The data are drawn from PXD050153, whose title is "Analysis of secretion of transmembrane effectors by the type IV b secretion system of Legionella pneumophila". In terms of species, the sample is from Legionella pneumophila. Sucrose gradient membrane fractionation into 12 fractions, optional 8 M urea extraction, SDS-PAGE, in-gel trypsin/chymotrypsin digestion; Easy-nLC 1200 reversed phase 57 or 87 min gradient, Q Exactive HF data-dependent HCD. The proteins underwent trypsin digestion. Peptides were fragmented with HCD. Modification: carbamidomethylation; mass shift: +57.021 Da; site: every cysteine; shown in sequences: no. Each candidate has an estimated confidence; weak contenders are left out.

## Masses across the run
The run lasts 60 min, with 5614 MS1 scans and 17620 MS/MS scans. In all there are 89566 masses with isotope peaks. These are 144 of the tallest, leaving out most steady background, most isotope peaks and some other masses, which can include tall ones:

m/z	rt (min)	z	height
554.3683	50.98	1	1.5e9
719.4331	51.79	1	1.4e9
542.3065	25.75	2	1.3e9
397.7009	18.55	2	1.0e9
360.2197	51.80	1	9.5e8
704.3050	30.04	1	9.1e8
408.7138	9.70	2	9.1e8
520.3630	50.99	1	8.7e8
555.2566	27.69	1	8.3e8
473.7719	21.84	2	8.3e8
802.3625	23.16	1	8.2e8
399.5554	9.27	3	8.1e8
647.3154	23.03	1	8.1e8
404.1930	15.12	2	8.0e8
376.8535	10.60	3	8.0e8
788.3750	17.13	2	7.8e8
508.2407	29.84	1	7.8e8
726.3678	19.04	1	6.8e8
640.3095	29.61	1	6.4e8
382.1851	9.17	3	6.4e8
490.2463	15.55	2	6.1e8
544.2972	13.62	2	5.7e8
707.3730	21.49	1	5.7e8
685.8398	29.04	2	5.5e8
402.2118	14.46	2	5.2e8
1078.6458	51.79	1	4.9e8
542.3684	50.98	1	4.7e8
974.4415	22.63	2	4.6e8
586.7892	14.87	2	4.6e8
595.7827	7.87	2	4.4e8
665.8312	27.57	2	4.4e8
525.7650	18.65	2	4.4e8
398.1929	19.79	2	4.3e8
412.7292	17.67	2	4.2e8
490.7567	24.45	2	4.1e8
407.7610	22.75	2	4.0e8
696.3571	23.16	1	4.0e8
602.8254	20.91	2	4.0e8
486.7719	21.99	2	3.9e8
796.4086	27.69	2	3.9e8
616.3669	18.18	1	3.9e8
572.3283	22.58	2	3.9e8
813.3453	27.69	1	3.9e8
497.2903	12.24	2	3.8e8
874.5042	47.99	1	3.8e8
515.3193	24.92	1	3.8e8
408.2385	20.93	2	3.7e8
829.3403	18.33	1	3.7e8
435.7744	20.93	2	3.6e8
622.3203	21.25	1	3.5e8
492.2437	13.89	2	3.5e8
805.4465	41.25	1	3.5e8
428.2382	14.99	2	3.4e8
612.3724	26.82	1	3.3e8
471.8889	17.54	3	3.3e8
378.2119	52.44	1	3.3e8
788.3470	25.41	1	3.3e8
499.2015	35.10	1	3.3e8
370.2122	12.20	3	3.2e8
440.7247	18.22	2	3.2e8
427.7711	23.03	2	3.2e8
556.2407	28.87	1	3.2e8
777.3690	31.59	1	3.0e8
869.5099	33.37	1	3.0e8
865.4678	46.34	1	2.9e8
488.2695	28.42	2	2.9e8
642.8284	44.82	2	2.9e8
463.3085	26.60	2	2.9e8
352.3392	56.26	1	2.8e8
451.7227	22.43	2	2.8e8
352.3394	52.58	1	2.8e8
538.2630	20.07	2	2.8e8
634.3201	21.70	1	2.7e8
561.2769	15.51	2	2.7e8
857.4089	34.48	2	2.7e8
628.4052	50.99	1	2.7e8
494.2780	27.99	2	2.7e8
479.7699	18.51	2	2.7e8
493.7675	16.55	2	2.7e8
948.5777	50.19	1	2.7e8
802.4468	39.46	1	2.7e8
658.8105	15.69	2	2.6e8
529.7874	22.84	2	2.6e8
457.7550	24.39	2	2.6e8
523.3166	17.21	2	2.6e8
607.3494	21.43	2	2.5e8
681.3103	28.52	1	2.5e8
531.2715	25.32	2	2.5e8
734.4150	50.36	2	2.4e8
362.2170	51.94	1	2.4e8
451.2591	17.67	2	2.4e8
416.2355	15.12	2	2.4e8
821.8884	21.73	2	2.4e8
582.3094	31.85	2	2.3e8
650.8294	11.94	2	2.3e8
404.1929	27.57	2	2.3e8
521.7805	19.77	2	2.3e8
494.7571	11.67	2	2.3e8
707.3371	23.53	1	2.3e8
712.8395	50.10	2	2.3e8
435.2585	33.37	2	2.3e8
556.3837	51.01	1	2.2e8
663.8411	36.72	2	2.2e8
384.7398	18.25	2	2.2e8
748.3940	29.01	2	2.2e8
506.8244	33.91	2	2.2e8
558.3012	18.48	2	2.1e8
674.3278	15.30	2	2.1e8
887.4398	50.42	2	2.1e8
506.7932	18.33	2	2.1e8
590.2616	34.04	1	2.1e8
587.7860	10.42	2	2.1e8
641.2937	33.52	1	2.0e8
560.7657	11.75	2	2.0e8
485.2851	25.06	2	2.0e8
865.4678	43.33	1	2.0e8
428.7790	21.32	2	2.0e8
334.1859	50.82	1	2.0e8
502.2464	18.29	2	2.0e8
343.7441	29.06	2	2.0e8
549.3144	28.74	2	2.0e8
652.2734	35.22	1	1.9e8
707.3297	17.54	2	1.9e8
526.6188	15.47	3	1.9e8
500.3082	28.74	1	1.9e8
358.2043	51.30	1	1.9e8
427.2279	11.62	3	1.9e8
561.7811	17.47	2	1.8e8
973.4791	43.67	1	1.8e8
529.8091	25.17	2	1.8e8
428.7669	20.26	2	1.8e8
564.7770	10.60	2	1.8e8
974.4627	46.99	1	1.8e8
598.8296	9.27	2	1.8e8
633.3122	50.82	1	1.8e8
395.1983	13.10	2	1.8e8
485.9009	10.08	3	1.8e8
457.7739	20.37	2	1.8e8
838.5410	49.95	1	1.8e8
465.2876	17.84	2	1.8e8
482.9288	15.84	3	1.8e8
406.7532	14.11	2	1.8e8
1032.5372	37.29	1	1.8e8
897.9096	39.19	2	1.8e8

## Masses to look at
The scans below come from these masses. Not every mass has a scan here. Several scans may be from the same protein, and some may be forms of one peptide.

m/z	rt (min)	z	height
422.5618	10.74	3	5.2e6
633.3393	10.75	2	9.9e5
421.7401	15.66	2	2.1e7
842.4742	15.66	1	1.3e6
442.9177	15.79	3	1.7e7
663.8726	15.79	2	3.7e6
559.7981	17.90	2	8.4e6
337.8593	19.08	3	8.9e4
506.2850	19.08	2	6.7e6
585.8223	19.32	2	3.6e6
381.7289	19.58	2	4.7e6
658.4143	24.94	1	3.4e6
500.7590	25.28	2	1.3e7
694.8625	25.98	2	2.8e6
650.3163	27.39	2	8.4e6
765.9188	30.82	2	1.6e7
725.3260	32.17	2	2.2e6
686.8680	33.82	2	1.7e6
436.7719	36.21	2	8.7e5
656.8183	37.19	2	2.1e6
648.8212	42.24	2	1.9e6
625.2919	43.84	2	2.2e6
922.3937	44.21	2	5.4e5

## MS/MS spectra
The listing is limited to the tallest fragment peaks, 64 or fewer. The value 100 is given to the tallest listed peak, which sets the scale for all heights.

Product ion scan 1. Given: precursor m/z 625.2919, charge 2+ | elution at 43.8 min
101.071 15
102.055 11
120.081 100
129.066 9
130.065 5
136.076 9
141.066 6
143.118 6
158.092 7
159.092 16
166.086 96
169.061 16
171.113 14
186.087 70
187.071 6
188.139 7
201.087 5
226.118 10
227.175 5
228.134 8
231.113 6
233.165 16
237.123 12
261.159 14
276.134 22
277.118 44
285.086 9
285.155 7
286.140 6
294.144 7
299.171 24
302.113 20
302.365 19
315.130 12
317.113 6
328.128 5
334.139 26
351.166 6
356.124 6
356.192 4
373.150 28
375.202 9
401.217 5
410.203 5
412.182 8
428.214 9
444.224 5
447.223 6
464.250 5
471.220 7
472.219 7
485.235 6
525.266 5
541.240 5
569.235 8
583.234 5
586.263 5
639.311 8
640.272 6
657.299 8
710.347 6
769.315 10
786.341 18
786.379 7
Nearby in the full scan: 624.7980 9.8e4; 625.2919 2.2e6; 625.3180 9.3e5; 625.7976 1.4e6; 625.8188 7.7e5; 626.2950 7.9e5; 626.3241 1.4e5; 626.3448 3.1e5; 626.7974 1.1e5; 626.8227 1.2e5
Interpreted peaks: no assignments
Candidates, best first: not identified

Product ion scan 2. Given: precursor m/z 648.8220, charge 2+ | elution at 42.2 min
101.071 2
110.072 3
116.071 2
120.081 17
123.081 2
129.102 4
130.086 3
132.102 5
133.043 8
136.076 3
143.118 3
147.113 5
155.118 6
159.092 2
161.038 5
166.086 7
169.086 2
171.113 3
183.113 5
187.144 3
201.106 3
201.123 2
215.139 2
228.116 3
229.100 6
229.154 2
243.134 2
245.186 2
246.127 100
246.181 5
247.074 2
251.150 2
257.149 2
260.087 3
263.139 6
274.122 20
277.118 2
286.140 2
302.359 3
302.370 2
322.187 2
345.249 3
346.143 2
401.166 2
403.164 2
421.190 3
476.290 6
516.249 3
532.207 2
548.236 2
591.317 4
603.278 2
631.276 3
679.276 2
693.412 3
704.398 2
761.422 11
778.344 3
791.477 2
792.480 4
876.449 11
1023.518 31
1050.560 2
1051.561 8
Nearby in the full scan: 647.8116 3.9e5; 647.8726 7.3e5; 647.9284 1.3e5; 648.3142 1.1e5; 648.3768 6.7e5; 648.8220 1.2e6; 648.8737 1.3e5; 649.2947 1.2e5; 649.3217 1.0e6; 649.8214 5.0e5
Interpreted peaks: [(120.08, "imm(F)"), (129.10, "y1-H2O+"), (130.09, "y1-NH3+"), (133.04, "a1+"), (143.12, "int. GI-CO"), (147.11, "y1+"), (171.11, "int. GI"), (229.15, "y2-NH3+"), (246.13, "a2+"), (246.18, "y2+"), (247.07, "int. DM"), (274.12, "b2+"), (286.14, "int. DGI"), (345.25, "y3+"), (346.14, "int. DMV"), (401.17, "int. DGID"), (421.19, "b3+"), (476.29, "y4+"), (591.32, "y5+"), (704.40, "y6+"), (761.42, "y7+"), (876.45, "y8+"), (1023.52, "y9+")]
Candidates, best first:
- CIFDGIDMVVK (confidence 99%)
Protein: ABC transporter ATP-binding protein (JBJ86_11145, A0AAN5T257)

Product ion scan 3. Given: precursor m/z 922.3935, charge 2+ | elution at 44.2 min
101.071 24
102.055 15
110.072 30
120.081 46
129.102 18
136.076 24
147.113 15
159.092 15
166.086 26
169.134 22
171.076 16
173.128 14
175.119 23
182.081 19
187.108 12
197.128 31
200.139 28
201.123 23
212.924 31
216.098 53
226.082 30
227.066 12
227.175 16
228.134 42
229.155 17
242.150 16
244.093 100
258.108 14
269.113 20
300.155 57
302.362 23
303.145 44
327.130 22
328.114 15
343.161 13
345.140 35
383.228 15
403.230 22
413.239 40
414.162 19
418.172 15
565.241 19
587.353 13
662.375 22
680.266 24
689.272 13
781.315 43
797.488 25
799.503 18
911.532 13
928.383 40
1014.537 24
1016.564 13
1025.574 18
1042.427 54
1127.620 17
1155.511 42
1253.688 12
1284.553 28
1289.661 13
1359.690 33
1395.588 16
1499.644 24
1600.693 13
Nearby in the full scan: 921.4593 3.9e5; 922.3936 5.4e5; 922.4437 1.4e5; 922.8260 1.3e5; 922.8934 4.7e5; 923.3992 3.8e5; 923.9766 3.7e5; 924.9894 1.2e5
Interpreted peaks: [(101.07, "imm(Q)"), (102.06, "imm(E)"), (110.07, "imm(H)"), (120.08, "imm(F)"), (166.09, "y1+"), (200.14, "int. LN-CO"), (216.10, "a2+"), (226.08, "b2-H2O+"), (227.07, "b2-NH3+"), (228.13, "int. LN"), (244.09, "b2+"), (258.11, "int. QE"), (303.15, "y2+"), (327.13, "b3-H2O+"), (328.11, "b3-NH3+"), (345.14, "b3+"), (414.16, "b4-H2O+"), (418.17, "y3+"), (565.24, "y4+"), (680.27, "y5+"), (689.27, "b6+"), (781.32, "y6+"), (928.38, "y7+"), (1042.43, "y8+"), (1155.51, "y9+"), (1284.55, "y10+"), (1395.59, "y11-NH3+"), (1499.64, "y12+"), (1600.69, "y13+")]
Candidates, best first:
- NETSQELNFTDFDHF (confidence 99%)
Protein: Outer membrane beta-barrel protein (JBJ86_02645, A0AAN5PHE2)

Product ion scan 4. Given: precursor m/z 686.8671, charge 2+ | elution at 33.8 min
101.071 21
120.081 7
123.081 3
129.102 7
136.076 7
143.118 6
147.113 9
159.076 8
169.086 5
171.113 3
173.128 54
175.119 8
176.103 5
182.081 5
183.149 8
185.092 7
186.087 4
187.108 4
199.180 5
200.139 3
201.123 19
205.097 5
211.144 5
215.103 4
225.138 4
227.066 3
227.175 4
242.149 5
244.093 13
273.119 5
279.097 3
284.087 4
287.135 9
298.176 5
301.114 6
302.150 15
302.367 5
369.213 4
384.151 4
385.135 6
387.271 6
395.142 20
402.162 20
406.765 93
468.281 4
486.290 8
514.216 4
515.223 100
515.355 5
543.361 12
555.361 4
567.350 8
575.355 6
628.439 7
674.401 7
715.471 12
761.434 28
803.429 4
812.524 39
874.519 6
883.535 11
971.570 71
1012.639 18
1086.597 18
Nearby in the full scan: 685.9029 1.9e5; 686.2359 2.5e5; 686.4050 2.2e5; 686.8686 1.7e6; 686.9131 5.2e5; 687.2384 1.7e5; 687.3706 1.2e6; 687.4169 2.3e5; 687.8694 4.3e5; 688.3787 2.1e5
Interpreted peaks: [(101.07, "imm(Q)"), (159.08, "b2+"), (175.12, "y1+"), (287.14, "b3+"), (298.18, "int. PIS"), (301.11, "int. GQD"), (384.15, "b4-H2O+"), (385.14, "b4-NH3+"), (387.27, "y3+"), (402.16, "b4+"), (486.29, "y9++"), (543.36, "y5+"), (674.40, "y6+"), (761.43, "y7+"), (874.52, "y8+"), (971.57, "y9+"), (1086.60, "y10+")]
Candidates, best first:
- TGQDPISMGVLVR (confidence 99%)
Protein: ABC transporter ATP-binding protein (JBJ86_11145, A0AAN5T257)

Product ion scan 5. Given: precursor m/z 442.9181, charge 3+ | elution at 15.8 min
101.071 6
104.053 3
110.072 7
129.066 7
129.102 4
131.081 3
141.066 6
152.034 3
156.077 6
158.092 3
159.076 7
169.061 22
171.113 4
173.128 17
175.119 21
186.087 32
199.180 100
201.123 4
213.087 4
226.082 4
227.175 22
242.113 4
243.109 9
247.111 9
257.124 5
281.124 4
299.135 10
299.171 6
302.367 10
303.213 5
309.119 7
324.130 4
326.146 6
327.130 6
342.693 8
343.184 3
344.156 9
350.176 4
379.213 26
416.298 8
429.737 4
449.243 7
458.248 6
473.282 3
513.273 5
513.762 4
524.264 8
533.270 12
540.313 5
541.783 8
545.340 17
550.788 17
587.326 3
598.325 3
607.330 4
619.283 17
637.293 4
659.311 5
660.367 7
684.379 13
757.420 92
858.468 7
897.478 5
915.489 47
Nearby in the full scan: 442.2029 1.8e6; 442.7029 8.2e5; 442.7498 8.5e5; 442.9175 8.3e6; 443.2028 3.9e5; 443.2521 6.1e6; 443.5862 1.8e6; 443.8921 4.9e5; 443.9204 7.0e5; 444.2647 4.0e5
Interpreted peaks: [(101.07, "imm(Q)"), (131.08, "int. GT-CO"), (141.07, "int. GT-H2O"), (158.09, "y1-NH3+"), (159.08, "int. GT"), (171.11, "int. IG"), (175.12, "y1+"), (186.09, "int. GQ"), (199.18, "a2+"), (213.09, "int. PD"), (227.18, "b2+"), (243.11, "int. GQG"), (299.17, "int. IGQ"), (303.21, "y2+"), (344.16, "int. GQGT"), (379.21, "y6++"), (416.30, "y3+"), (429.74, "y7++"), (449.24, "y8-H2O++"), (458.25, "y8++"), (513.27, "y9-H2O++"), (513.76, "y9-NH3++"), (541.78, "y10-H2O++"), (545.34, "y4+"), (550.79, "y10++"), (598.33, "y11-H2O++"), (607.33, "y11++"), (660.37, "y5+"), (757.42, "y6+"), (858.47, "y7+"), (897.48, "y8-H2O+"), (915.49, "y8+")]
Candidates, best first:
- IIGQGTPDELKR (confidence 99%)
Protein: ABC transporter ATP-binding protein (JBJ86_11145, A0AAN5T257)

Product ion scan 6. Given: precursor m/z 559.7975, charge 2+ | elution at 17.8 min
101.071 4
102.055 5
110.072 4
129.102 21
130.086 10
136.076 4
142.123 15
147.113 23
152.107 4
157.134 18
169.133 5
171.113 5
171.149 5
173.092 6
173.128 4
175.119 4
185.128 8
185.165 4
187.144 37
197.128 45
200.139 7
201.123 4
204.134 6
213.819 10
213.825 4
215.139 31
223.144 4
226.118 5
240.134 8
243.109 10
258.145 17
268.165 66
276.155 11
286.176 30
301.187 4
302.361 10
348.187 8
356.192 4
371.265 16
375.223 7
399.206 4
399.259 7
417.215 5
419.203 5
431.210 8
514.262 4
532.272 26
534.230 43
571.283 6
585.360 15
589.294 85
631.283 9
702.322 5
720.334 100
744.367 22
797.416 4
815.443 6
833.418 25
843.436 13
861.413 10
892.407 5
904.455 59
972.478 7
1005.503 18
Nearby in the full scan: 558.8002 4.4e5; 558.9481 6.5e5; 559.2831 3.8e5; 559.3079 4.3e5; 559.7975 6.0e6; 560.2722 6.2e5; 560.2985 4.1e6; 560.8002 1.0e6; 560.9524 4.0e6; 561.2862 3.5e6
Interpreted peaks: [(129.10, "y1-H2O+"), (130.09, "y1-NH3+"), (147.11, "y1+"), (157.13, "int. AI-CO"), (173.09, "int. TA"), (185.13, "int. AI"), (187.14, "a2+"), (197.13, "b2-H2O+"), (204.13, "y2+"), (215.14, "b2+"), (268.17, "b3-H2O+"), (286.18, "b3+"), (348.19, "y4+"), (371.27, "a4+"), (399.21, "int. IMGP"), (399.26, "b4+"), (417.22, "y9++"), (514.26, "y6-H2O+"), (532.27, "y6+"), (571.28, "y7-H2O+"), (589.29, "y7+"), (702.32, "y8-H2O+"), (720.33, "y8+"), (833.42, "y9+"), (904.46, "y10+"), (972.48, "b11+"), (1005.50, "y11+")]
Candidates, best first:
- ITAIMGPSGSGK (confidence 99%)
Protein: ABC transporter ATP-binding protein (JBJ86_11145, A0AAN5T257)

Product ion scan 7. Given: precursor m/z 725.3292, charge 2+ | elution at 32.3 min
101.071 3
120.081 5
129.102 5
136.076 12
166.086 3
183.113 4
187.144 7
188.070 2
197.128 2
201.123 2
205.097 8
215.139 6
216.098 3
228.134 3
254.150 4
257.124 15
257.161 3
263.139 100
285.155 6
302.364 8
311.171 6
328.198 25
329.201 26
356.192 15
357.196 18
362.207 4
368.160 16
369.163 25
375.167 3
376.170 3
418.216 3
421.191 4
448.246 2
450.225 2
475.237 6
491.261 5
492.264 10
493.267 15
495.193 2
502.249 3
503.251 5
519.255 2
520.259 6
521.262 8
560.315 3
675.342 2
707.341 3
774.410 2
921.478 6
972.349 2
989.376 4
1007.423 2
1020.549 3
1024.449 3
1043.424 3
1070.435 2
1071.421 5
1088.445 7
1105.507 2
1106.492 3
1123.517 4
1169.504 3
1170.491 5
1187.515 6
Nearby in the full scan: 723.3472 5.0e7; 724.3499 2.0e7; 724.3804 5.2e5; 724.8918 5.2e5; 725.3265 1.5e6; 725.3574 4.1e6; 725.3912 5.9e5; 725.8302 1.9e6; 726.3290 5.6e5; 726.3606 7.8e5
Interpreted peaks: [(101.07, "a1+"), (120.08, "imm(F)"), (166.09, "y1+"), (263.14, "y2+"), (362.21, "y3+"), (495.19, "b9++"), (972.35, "b9-NH3+"), (989.38, "b9+"), (1024.45, "b10-CH4SO+"), (1070.44, "b10-H2O+"), (1071.42, "b10-NH3+"), (1088.45, "b10+"), (1123.52, "b11-CH4SO+"), (1169.50, "b11-H2O+"), (1170.49, "b11-NH3+"), (1187.52, "b11+")]
Candidates, best first:
- QFM[+15.9949]HGEADGVVPF (confidence 70%)
Protein: ABC transporter ATP-binding protein (JBJ86_11145, A0AAN5T257), if the peptide is right

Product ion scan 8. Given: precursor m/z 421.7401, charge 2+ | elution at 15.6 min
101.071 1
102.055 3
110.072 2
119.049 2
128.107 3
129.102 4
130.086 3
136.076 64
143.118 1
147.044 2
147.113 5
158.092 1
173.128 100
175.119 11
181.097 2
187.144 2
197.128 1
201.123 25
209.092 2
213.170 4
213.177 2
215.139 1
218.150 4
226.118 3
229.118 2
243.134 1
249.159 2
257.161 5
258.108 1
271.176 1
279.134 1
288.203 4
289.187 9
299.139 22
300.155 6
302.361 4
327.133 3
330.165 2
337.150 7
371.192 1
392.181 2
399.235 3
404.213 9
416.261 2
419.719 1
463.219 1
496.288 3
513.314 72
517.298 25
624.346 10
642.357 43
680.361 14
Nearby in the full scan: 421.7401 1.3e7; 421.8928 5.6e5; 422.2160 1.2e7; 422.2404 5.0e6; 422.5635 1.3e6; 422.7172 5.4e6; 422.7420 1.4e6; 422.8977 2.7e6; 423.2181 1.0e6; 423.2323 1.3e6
Interpreted peaks: [(101.07, "imm(Q)"), (102.06, "imm(E)"), (158.09, "y1-NH3+"), (173.13, "a2+"), (175.12, "y1+"), (201.12, "b2+"), (215.14, "int. IE-CO"), (226.12, "int. PQ"), (243.13, "int. IE"), (257.16, "y4++"), (271.18, "y2-NH3+"), (288.20, "y2+"), (330.17, "b3+"), (399.24, "y3-NH3+"), (416.26, "y3+"), (496.29, "y4-NH3+"), (513.31, "y4+"), (624.35, "y5-H2O+"), (642.36, "y5+")]
Candidates, best first:
- SIEPQIR (confidence 98%)
Protein: ABC transporter ATP-binding protein (JBJ86_11145, A0AAN5T257)

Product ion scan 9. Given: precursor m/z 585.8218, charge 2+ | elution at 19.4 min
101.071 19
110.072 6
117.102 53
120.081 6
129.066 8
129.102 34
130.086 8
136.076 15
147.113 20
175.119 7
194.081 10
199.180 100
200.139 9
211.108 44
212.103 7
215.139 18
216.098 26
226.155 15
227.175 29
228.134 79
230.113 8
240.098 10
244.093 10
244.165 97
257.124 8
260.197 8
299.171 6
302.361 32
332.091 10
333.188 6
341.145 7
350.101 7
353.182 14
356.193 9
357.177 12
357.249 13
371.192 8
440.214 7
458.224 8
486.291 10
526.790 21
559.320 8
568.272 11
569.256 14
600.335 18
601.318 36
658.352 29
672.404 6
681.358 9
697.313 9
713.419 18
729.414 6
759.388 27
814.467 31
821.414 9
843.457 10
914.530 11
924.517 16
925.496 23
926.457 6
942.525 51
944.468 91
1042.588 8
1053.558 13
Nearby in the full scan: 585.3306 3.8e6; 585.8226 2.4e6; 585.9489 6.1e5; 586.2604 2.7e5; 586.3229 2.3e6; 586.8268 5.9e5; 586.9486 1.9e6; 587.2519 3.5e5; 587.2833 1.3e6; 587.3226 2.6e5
Relative to scan 5, this peptide measures about 156.10 Da lighter. Shared peaks include scan 5's b2+. Moved by the same mass: that scan's y2+ to 147.11 (y1+ here), y3+ to 260.20 (y2+ here), y6+ to 601.32 (y5+ here), y8+ to 759.39 (y7+ here).
Interpreted peaks: [(101.07, "imm(Q)"), (129.10, "y1-H2O+"), (130.09, "y1-NH3+"), (147.11, "y1+"), (199.18, "a2+"), (227.18, "b2+"), (260.20, "y2+"), (299.17, "int. IGQ"), (356.19, "int. IGQG"), (371.19, "y7-H2O++"), (601.32, "y5+"), (759.39, "y7+"), (926.46, "y9-H2O+"), (944.47, "y9+")]
Candidates, best first:
- IIGQGTPDELK (confidence 90%)
Protein: ABC transporter ATP-binding protein (JBJ86_11145, A0AAN5T257)
Likely interfering peptide: KQELISSPLR/2 at m/z 585.85, with y1+ 175.12, y5+ 559.32, y6+ 672.40, y8+ 914.53, y9+ 1042.59

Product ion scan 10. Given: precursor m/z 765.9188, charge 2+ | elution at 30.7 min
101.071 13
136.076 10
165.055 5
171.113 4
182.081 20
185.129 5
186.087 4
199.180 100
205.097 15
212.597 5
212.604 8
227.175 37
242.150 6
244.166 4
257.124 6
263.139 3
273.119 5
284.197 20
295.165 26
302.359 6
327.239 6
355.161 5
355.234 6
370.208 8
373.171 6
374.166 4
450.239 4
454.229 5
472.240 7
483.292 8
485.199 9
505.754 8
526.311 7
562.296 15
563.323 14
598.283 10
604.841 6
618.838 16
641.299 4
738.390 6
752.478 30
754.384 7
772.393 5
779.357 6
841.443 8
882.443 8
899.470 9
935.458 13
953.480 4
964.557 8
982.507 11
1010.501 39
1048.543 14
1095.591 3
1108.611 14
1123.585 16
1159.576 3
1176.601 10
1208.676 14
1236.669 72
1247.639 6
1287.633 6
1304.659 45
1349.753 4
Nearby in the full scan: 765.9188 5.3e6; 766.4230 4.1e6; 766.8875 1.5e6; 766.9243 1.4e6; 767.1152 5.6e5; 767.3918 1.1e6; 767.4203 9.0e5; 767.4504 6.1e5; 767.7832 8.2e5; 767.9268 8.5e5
Interpreted peaks: [(101.07, "imm(Q)"), (136.08, "imm(Y)"), (171.11, "int. IG"), (182.08, "y1+"), (186.09, "int. GQ"), (199.18, "a2+"), (227.18, "b2+"), (242.15, "int. QL"), (257.12, "int. GAQ"), (273.12, "int. SGQ"), (284.20, "b3+"), (295.17, "y2+"), (327.24, "a4+"), (355.23, "b4+"), (370.21, "int. IGAQ"), (483.29, "b5+"), (485.20, "int. PDSGQ"), (598.28, "int. PDSGQI"), (618.84, "b12++"), (752.48, "b7+"), (779.36, "y7+"), (935.46, "y8+"), (964.56, "b9+"), (1048.54, "y9+"), (1108.61, "b11+"), (1159.58, "y10-NH3+"), (1176.60, "y10+"), (1208.68, "a12+"), (1236.67, "b12+"), (1247.64, "y11+"), (1287.63, "y12-NH3+"), (1304.66, "y12+"), (1349.75, "b13+")]
Candidates, best first:
- LIGAQLRPDSGQIY (confidence 99%)
Protein: ABC transporter ATP-binding protein (JBJ86_11145, A0AAN5T257)

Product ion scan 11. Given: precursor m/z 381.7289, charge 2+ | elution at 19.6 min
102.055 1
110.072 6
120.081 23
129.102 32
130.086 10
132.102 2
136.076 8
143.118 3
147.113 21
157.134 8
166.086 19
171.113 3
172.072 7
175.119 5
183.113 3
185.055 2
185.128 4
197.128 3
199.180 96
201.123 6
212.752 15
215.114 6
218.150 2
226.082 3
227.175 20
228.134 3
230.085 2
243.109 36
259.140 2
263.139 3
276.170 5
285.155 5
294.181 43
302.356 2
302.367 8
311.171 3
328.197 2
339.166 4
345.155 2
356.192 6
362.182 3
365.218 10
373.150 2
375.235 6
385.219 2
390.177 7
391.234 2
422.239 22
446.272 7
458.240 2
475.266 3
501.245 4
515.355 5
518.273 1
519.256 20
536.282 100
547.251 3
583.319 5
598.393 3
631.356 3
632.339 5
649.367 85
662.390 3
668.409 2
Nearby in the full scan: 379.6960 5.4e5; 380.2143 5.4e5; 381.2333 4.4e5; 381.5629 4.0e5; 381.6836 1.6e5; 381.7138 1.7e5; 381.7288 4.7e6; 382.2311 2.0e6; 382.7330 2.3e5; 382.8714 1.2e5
Interpreted peaks: [(120.08, "imm(F)"), (129.10, "y1-H2O+"), (130.09, "y1-NH3+"), (147.11, "y1+"), (172.07, "int. NG"), (199.18, "a2+"), (227.18, "b2+"), (228.13, "int. LN"), (243.11, "int. NGA"), (276.17, "y2-H2O+"), (285.16, "int. LNG"), (294.18, "y2+"), (356.19, "int. LNGA"), (365.22, "y3+"), (390.18, "int. NGAF"), (422.24, "y4+"), (519.26, "y5-NH3+"), (536.28, "y5+"), (632.34, "y6-NH3+"), (649.37, "y6+")]
Candidates, best first:
- ILNGAFK (confidence 99%)
Protein: Outer membrane beta-barrel protein (JBJ86_02645, A0AAN5PHE2)

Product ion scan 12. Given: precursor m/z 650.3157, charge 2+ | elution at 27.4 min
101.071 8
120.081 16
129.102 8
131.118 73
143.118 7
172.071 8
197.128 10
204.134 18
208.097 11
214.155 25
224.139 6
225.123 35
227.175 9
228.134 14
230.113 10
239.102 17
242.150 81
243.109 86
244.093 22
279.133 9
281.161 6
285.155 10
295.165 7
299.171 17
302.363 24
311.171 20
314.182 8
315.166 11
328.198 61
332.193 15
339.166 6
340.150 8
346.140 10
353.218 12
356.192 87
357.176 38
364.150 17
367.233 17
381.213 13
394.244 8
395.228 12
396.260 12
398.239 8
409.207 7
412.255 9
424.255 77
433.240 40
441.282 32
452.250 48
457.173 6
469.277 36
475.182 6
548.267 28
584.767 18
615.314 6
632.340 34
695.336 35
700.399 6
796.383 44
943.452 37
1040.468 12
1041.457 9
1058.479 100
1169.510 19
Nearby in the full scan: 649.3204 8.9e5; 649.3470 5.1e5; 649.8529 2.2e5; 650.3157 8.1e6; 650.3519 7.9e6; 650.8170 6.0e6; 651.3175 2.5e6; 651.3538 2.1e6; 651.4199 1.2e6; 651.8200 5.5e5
Interpreted peaks: [(101.07, "imm(Q)"), (120.08, "imm(F)"), (129.10, "y1-H2O+"), (204.13, "y2+"), (214.16, "a2+"), (224.14, "b2-H2O+"), (225.12, "b2-NH3+"), (242.15, "b2+"), (314.18, "y3-H2O+"), (315.17, "y3-NH3+"), (332.19, "y3+"), (339.17, "b3-H2O+"), (340.15, "b3-NH3+"), (346.14, "int. DFT-H2O"), (357.18, "b3+"), (364.15, "int. DFT"), (433.24, "y4+"), (548.27, "y5+"), (584.77, "y10-H2O++"), (695.34, "y6+"), (796.38, "y7+"), (943.45, "y8+"), (1040.47, "y9-H2O+"), (1041.46, "y9-NH3+"), (1058.48, "y9+"), (1169.51, "y10-NH3+")]
Candidates, best first:
- LQDFTFDTQGK (confidence 99%)
Protein: Outer membrane beta-barrel protein (JBJ86_02645, A0AAN5PHE2)

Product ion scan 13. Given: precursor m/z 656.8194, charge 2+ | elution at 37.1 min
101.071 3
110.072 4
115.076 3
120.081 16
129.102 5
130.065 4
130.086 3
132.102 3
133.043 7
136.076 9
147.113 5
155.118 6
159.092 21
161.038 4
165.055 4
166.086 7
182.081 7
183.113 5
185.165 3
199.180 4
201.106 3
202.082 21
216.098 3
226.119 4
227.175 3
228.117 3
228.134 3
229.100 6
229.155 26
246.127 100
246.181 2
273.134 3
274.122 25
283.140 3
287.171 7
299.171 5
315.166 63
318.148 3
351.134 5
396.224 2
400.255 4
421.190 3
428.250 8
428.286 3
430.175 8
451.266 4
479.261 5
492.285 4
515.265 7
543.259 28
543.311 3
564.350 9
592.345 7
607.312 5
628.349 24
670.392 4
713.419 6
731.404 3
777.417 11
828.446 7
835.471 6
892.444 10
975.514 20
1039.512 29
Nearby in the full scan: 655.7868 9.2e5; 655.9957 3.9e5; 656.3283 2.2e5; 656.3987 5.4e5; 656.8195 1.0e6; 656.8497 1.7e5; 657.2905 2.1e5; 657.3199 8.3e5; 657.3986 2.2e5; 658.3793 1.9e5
Relative to scan 2, this peptide measures about 15.99 Da heavier. Recurring here: scan 2's b2+, b3+, y1+ and y2+. Moved by the same mass: that scan's y4+ to 492.29, y5+ to 607.31, y7+ to 777.42, y8+ to 892.44, y9+ to 1039.51.
Interpreted peaks: [(120.08, "imm(F)"), (129.10, "y1-H2O+"), (130.09, "y1-NH3+"), (133.04, "a1+"), (147.11, "y1+"), (229.16, "y2-NH3+"), (246.13, "a2+"), (246.18, "y2+"), (274.12, "b2+"), (421.19, "b3+"), (428.29, "y4-CH4SO+"), (492.29, "y4+"), (543.31, "y5-CH4SO+"), (607.31, "y5+"), (713.42, "y7-CH4SO+"), (777.42, "y7+"), (828.45, "y8-CH4SO+"), (892.44, "y8+"), (975.51, "y9-CH4SO+"), (1039.51, "y9+")]
Candidates, best first:
- CIFDGIDM[+15.9949]VVK (confidence 99%)
Protein: ABC transporter ATP-binding protein (JBJ86_11145, A0AAN5T257)

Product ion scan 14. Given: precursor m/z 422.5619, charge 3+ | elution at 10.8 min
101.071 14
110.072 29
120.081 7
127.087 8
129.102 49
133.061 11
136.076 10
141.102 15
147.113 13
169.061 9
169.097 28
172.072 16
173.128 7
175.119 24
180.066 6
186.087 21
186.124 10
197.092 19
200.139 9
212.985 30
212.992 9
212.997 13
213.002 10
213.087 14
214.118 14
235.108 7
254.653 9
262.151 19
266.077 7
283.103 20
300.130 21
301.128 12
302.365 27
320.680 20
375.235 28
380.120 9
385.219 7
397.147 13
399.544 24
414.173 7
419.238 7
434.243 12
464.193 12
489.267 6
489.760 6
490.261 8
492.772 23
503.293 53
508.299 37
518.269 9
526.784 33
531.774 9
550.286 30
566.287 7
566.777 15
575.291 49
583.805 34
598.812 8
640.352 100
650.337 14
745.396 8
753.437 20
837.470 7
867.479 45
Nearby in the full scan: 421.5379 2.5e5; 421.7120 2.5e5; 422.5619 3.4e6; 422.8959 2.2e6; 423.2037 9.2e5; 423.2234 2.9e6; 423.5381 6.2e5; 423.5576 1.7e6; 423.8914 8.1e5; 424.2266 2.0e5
Interpreted peaks: [(101.07, "imm(Q)"), (110.07, "imm(H)"), (172.07, "int. NG"), (175.12, "y1+"), (186.09, "int. GQ"), (186.12, "a2+"), (197.09, "b2-NH3+"), (214.12, "b2+"), (262.15, "y2+"), (300.13, "int. NGQ"), (320.68, "y5++"), (375.24, "y3+"), (414.17, "int. NGQN"), (434.24, "y7++"), (489.27, "y8-H2O++"), (489.76, "y8-NH3++"), (503.29, "y4+"), (518.27, "y9-NH3++"), (526.78, "y9++"), (575.29, "y10-NH3++"), (583.81, "y10++"), (640.35, "y5+"), (753.44, "y6+"), (867.48, "y7+")]
Candidates, best first:
- VNGQNIHQLSR (confidence 99%)
Protein: ABC transporter ATP-binding protein (JBJ86_11145, A0AAN5T257)

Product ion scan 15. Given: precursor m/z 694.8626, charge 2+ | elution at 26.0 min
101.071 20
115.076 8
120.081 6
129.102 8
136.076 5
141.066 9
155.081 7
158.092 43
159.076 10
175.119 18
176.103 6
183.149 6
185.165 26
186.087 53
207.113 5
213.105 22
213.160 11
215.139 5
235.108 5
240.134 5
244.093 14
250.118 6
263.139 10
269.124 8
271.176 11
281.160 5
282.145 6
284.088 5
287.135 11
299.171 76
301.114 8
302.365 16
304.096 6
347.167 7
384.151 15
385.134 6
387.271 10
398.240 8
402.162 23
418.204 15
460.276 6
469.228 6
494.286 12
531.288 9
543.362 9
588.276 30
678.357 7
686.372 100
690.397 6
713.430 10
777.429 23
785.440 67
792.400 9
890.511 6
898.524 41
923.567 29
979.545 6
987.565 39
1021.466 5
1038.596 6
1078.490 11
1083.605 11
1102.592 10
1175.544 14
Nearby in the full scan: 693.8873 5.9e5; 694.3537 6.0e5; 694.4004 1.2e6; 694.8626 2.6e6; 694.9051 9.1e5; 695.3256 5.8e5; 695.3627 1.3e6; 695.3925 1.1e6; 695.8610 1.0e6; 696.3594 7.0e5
Compared with scan 4, the neutral mass is about 15.99 Da heavier. Shared peaks include scan 4's b2+, b3+, b4+, y1+, y3+ and y5+. Moved by the same mass, divided by the ion's charge: scan 4's y6+ to 690.40, y7+ to 777.43, y8+ to 890.51, y9+ to 987.57, y9++ to 494.29.
Interpreted peaks: [(101.07, "imm(Q)"), (141.07, "b2-H2O+"), (158.09, "y1-NH3+"), (159.08, "b2+"), (175.12, "y1+"), (269.12, "b3-H2O+"), (287.14, "b3+"), (301.11, "int. GQD"), (384.15, "b4-H2O+"), (385.13, "b4-NH3+"), (387.27, "y3+"), (402.16, "b4+"), (494.29, "y9++"), (543.36, "y5+"), (690.40, "y6+"), (713.43, "y7-CH4SO+"), (777.43, "y7+"), (890.51, "y8+"), (923.57, "y9-CH4SO+"), (987.57, "y9+"), (1038.60, "y10-CH4SO+"), (1102.59, "y10+")]
Candidates, best first:
- TGQDPISM[+15.9949]GVLVR (confidence 99%)
Protein: ABC transporter ATP-binding protein (JBJ86_11145, A0AAN5T257)

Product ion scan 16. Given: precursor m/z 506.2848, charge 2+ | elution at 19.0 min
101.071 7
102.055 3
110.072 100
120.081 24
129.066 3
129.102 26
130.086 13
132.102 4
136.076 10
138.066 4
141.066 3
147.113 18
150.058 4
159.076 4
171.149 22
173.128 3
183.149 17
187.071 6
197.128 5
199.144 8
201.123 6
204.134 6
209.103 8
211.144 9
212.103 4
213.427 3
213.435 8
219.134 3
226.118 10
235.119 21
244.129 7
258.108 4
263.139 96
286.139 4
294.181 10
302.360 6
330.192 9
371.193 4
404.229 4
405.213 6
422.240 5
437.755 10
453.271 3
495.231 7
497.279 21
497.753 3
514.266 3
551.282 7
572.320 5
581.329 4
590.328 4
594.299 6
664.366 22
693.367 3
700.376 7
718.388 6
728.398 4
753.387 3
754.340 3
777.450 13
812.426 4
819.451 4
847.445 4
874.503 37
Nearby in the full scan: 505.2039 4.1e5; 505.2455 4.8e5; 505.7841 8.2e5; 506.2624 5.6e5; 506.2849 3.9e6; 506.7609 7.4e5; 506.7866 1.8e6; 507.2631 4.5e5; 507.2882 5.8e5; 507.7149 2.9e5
Interpreted peaks: [(101.07, "imm(Q)"), (102.06, "imm(E)"), (110.07, "imm(H)"), (120.08, "imm(F)"), (129.10, "y1-H2O+"), (130.09, "y1-NH3+"), (147.11, "y1+"), (183.15, "int. PI-CO"), (211.14, "int. PI"), (235.12, "b2+"), (258.11, "int. EQ"), (294.18, "y2+"), (330.19, "b3-H2O+"), (371.19, "int. LEQ"), (404.23, "y3-H2O+"), (405.21, "y3-NH3+"), (422.24, "y3+"), (437.76, "y7++"), (453.27, "int. PILE"), (497.28, "p-H2O++"), (551.28, "y4+"), (572.32, "b5-H2O+"), (581.33, "int. PILEQ"), (590.33, "b5+"), (664.37, "y5+"), (700.38, "b6-H2O+"), (718.39, "b6+"), (728.40, "int. PILEQF"), (777.45, "y6+"), (847.45, "b7-H2O+"), (874.50, "y7+")]
Candidates, best first:
- HPILEQFK (confidence 99%)
Protein: Outer membrane beta-barrel protein (JBJ86_02645, A0AAN5PHE2)

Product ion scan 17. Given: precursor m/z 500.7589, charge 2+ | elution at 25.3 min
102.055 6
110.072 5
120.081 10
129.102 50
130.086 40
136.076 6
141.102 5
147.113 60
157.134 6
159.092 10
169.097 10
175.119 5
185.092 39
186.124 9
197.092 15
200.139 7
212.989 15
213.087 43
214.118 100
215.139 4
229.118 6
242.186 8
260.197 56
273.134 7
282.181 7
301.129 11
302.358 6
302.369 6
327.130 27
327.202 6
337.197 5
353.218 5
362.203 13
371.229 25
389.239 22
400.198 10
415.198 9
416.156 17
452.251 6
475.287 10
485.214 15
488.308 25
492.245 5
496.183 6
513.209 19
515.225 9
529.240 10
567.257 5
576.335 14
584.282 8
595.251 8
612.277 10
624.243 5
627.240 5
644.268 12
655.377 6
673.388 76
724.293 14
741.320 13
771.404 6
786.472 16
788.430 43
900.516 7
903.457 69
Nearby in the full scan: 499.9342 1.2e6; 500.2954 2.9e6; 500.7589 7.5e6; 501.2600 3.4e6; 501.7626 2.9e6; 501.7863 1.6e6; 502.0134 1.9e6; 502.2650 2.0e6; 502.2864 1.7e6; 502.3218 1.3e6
Interpreted peaks: [(102.06, "imm(E)"), (129.10, "y1-H2O+"), (130.09, "y1-NH3+"), (147.11, "y1+"), (159.09, "imm(W)"), (185.09, "a2+"), (213.09, "b2+"), (229.12, "int. VE"), (242.19, "y2-H2O+"), (260.20, "y2+"), (273.13, "int. NW-CO"), (301.13, "int. NW"), (327.13, "b3+"), (371.23, "y3-H2O+"), (389.24, "y3+"), (400.20, "int. NWV"), (415.20, "int. WVE"), (416.16, "int. DNW"), (485.21, "a4+"), (488.31, "y4+"), (492.25, "p-NH3++"), (496.18, "b4-NH3+"), (513.21, "b4+"), (515.23, "int. DNWV"), (529.24, "int. NWVE"), (584.28, "a5+"), (595.25, "b5-NH3+"), (612.28, "b5+"), (724.29, "b6-NH3+"), (741.32, "b6+"), (771.40, "y6-NH3+"), (788.43, "y6+"), (903.46, "y7+")]
Candidates, best first:
- PDNWVEIK (confidence 99%)
Protein: ABC transporter ATP-binding protein (JBJ86_11145, A0AAN5T257)

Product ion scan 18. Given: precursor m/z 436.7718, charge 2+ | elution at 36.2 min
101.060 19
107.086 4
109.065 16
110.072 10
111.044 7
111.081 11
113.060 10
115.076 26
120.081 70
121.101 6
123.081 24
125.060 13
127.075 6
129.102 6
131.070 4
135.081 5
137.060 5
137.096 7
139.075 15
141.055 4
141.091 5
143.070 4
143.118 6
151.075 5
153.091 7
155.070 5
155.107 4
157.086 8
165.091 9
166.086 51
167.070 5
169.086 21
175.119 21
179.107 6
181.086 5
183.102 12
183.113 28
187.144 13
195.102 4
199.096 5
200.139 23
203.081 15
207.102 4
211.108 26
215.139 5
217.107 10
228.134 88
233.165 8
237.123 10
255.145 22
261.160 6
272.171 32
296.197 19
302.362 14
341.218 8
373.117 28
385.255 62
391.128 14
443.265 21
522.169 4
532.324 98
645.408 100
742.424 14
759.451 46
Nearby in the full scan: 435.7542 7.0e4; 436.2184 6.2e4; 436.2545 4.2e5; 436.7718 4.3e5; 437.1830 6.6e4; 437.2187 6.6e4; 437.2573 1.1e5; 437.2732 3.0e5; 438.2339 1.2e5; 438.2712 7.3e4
Interpreted peaks: [(120.08, "imm(F)"), (175.12, "y1+"), (200.14, "a2+"), (211.11, "b2-NH3+"), (228.13, "b2+"), (233.17, "int. LF-CO"), (255.15, "y2-NH3+"), (261.16, "int. LF"), (272.17, "y2+"), (341.22, "b3+"), (385.26, "y3+"), (532.32, "y4+"), (645.41, "y5+"), (742.42, "y6-NH3+"), (759.45, "y6+")]
Candidates, best first:
- LNLFLPR (confidence 99%)
Protein: Prepilin leader peptidase/N-methyltransferase (pilD, O68433)

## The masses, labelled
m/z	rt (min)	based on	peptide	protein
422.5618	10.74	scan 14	VNGQNIHQLSR	ABC transporter ATP-binding protein (A0AAN5T257)
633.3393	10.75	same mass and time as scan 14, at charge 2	VNGQNIHQLSR	ABC transporter ATP-binding protein (A0AAN5T257)
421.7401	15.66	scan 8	SIEPQIR	ABC transporter ATP-binding protein (A0AAN5T257)
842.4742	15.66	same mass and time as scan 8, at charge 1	SIEPQIR	ABC transporter ATP-binding protein (A0AAN5T257)
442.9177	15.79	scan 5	IIGQGTPDELKR	ABC transporter ATP-binding protein (A0AAN5T257)
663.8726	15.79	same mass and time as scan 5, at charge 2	IIGQGTPDELKR	ABC transporter ATP-binding protein (A0AAN5T257)
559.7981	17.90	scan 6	ITAIMGPSGSGK	ABC transporter ATP-binding protein (A0AAN5T257)
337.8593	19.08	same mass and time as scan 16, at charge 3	HPILEQFK	Outer membrane beta-barrel protein (A0AAN5PHE2)
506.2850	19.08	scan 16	HPILEQFK	Outer membrane beta-barrel protein (A0AAN5PHE2)
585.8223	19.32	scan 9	IIGQGTPDELK	ABC transporter ATP-binding protein (A0AAN5T257)
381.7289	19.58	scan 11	ILNGAFK	Outer membrane beta-barrel protein (A0AAN5PHE2)
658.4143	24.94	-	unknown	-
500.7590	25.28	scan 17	PDNWVEIK	ABC transporter ATP-binding protein (A0AAN5T257)
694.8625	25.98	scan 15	TGQDPISM[+15.9949]GVLVR	ABC transporter ATP-binding protein (A0AAN5T257)
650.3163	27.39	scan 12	LQDFTFDTQGK	Outer membrane beta-barrel protein (A0AAN5PHE2)
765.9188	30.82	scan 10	LIGAQLRPDSGQIY	ABC transporter ATP-binding protein (A0AAN5T257)
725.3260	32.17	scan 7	QFM[+15.9949]HGEADGVVPF (uncertain)	ABC transporter ATP-binding protein (A0AAN5T257), if the peptide is right
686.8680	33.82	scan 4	TGQDPISMGVLVR	ABC transporter ATP-binding protein (A0AAN5T257)
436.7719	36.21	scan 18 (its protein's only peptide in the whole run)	LNLFLPR	pilD (rests on one peptide)
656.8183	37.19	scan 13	CIFDGIDM[+15.9949]VVK	ABC transporter ATP-binding protein (A0AAN5T257)
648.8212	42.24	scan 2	CIFDGIDMVVK	ABC transporter ATP-binding protein (A0AAN5T257)
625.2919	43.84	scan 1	unknown	-
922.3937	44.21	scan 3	NETSQELNFTDFDHF	Outer membrane beta-barrel protein (A0AAN5PHE2)

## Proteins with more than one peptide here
- Scans 2, 4, 5, 6, 8, 9, 10, 13, 14, 15 and 17: 9 peptides of ABC transporter ATP-binding protein (JBJ86_11145, A0AAN5T257). These scans cover residues 2-9, 19-29, 33-44, 50-74, 170-182 and 220-238 of its 265 residues. Scan 7 may belong here too.
- Scans 3, 11, 12 and 16: 4 peptides of Outer membrane beta-barrel protein (JBJ86_02645, A0AAN5PHE2). These scans cover residues 57-71, 123-129, 214-224 and 239-246 of its 254 residues.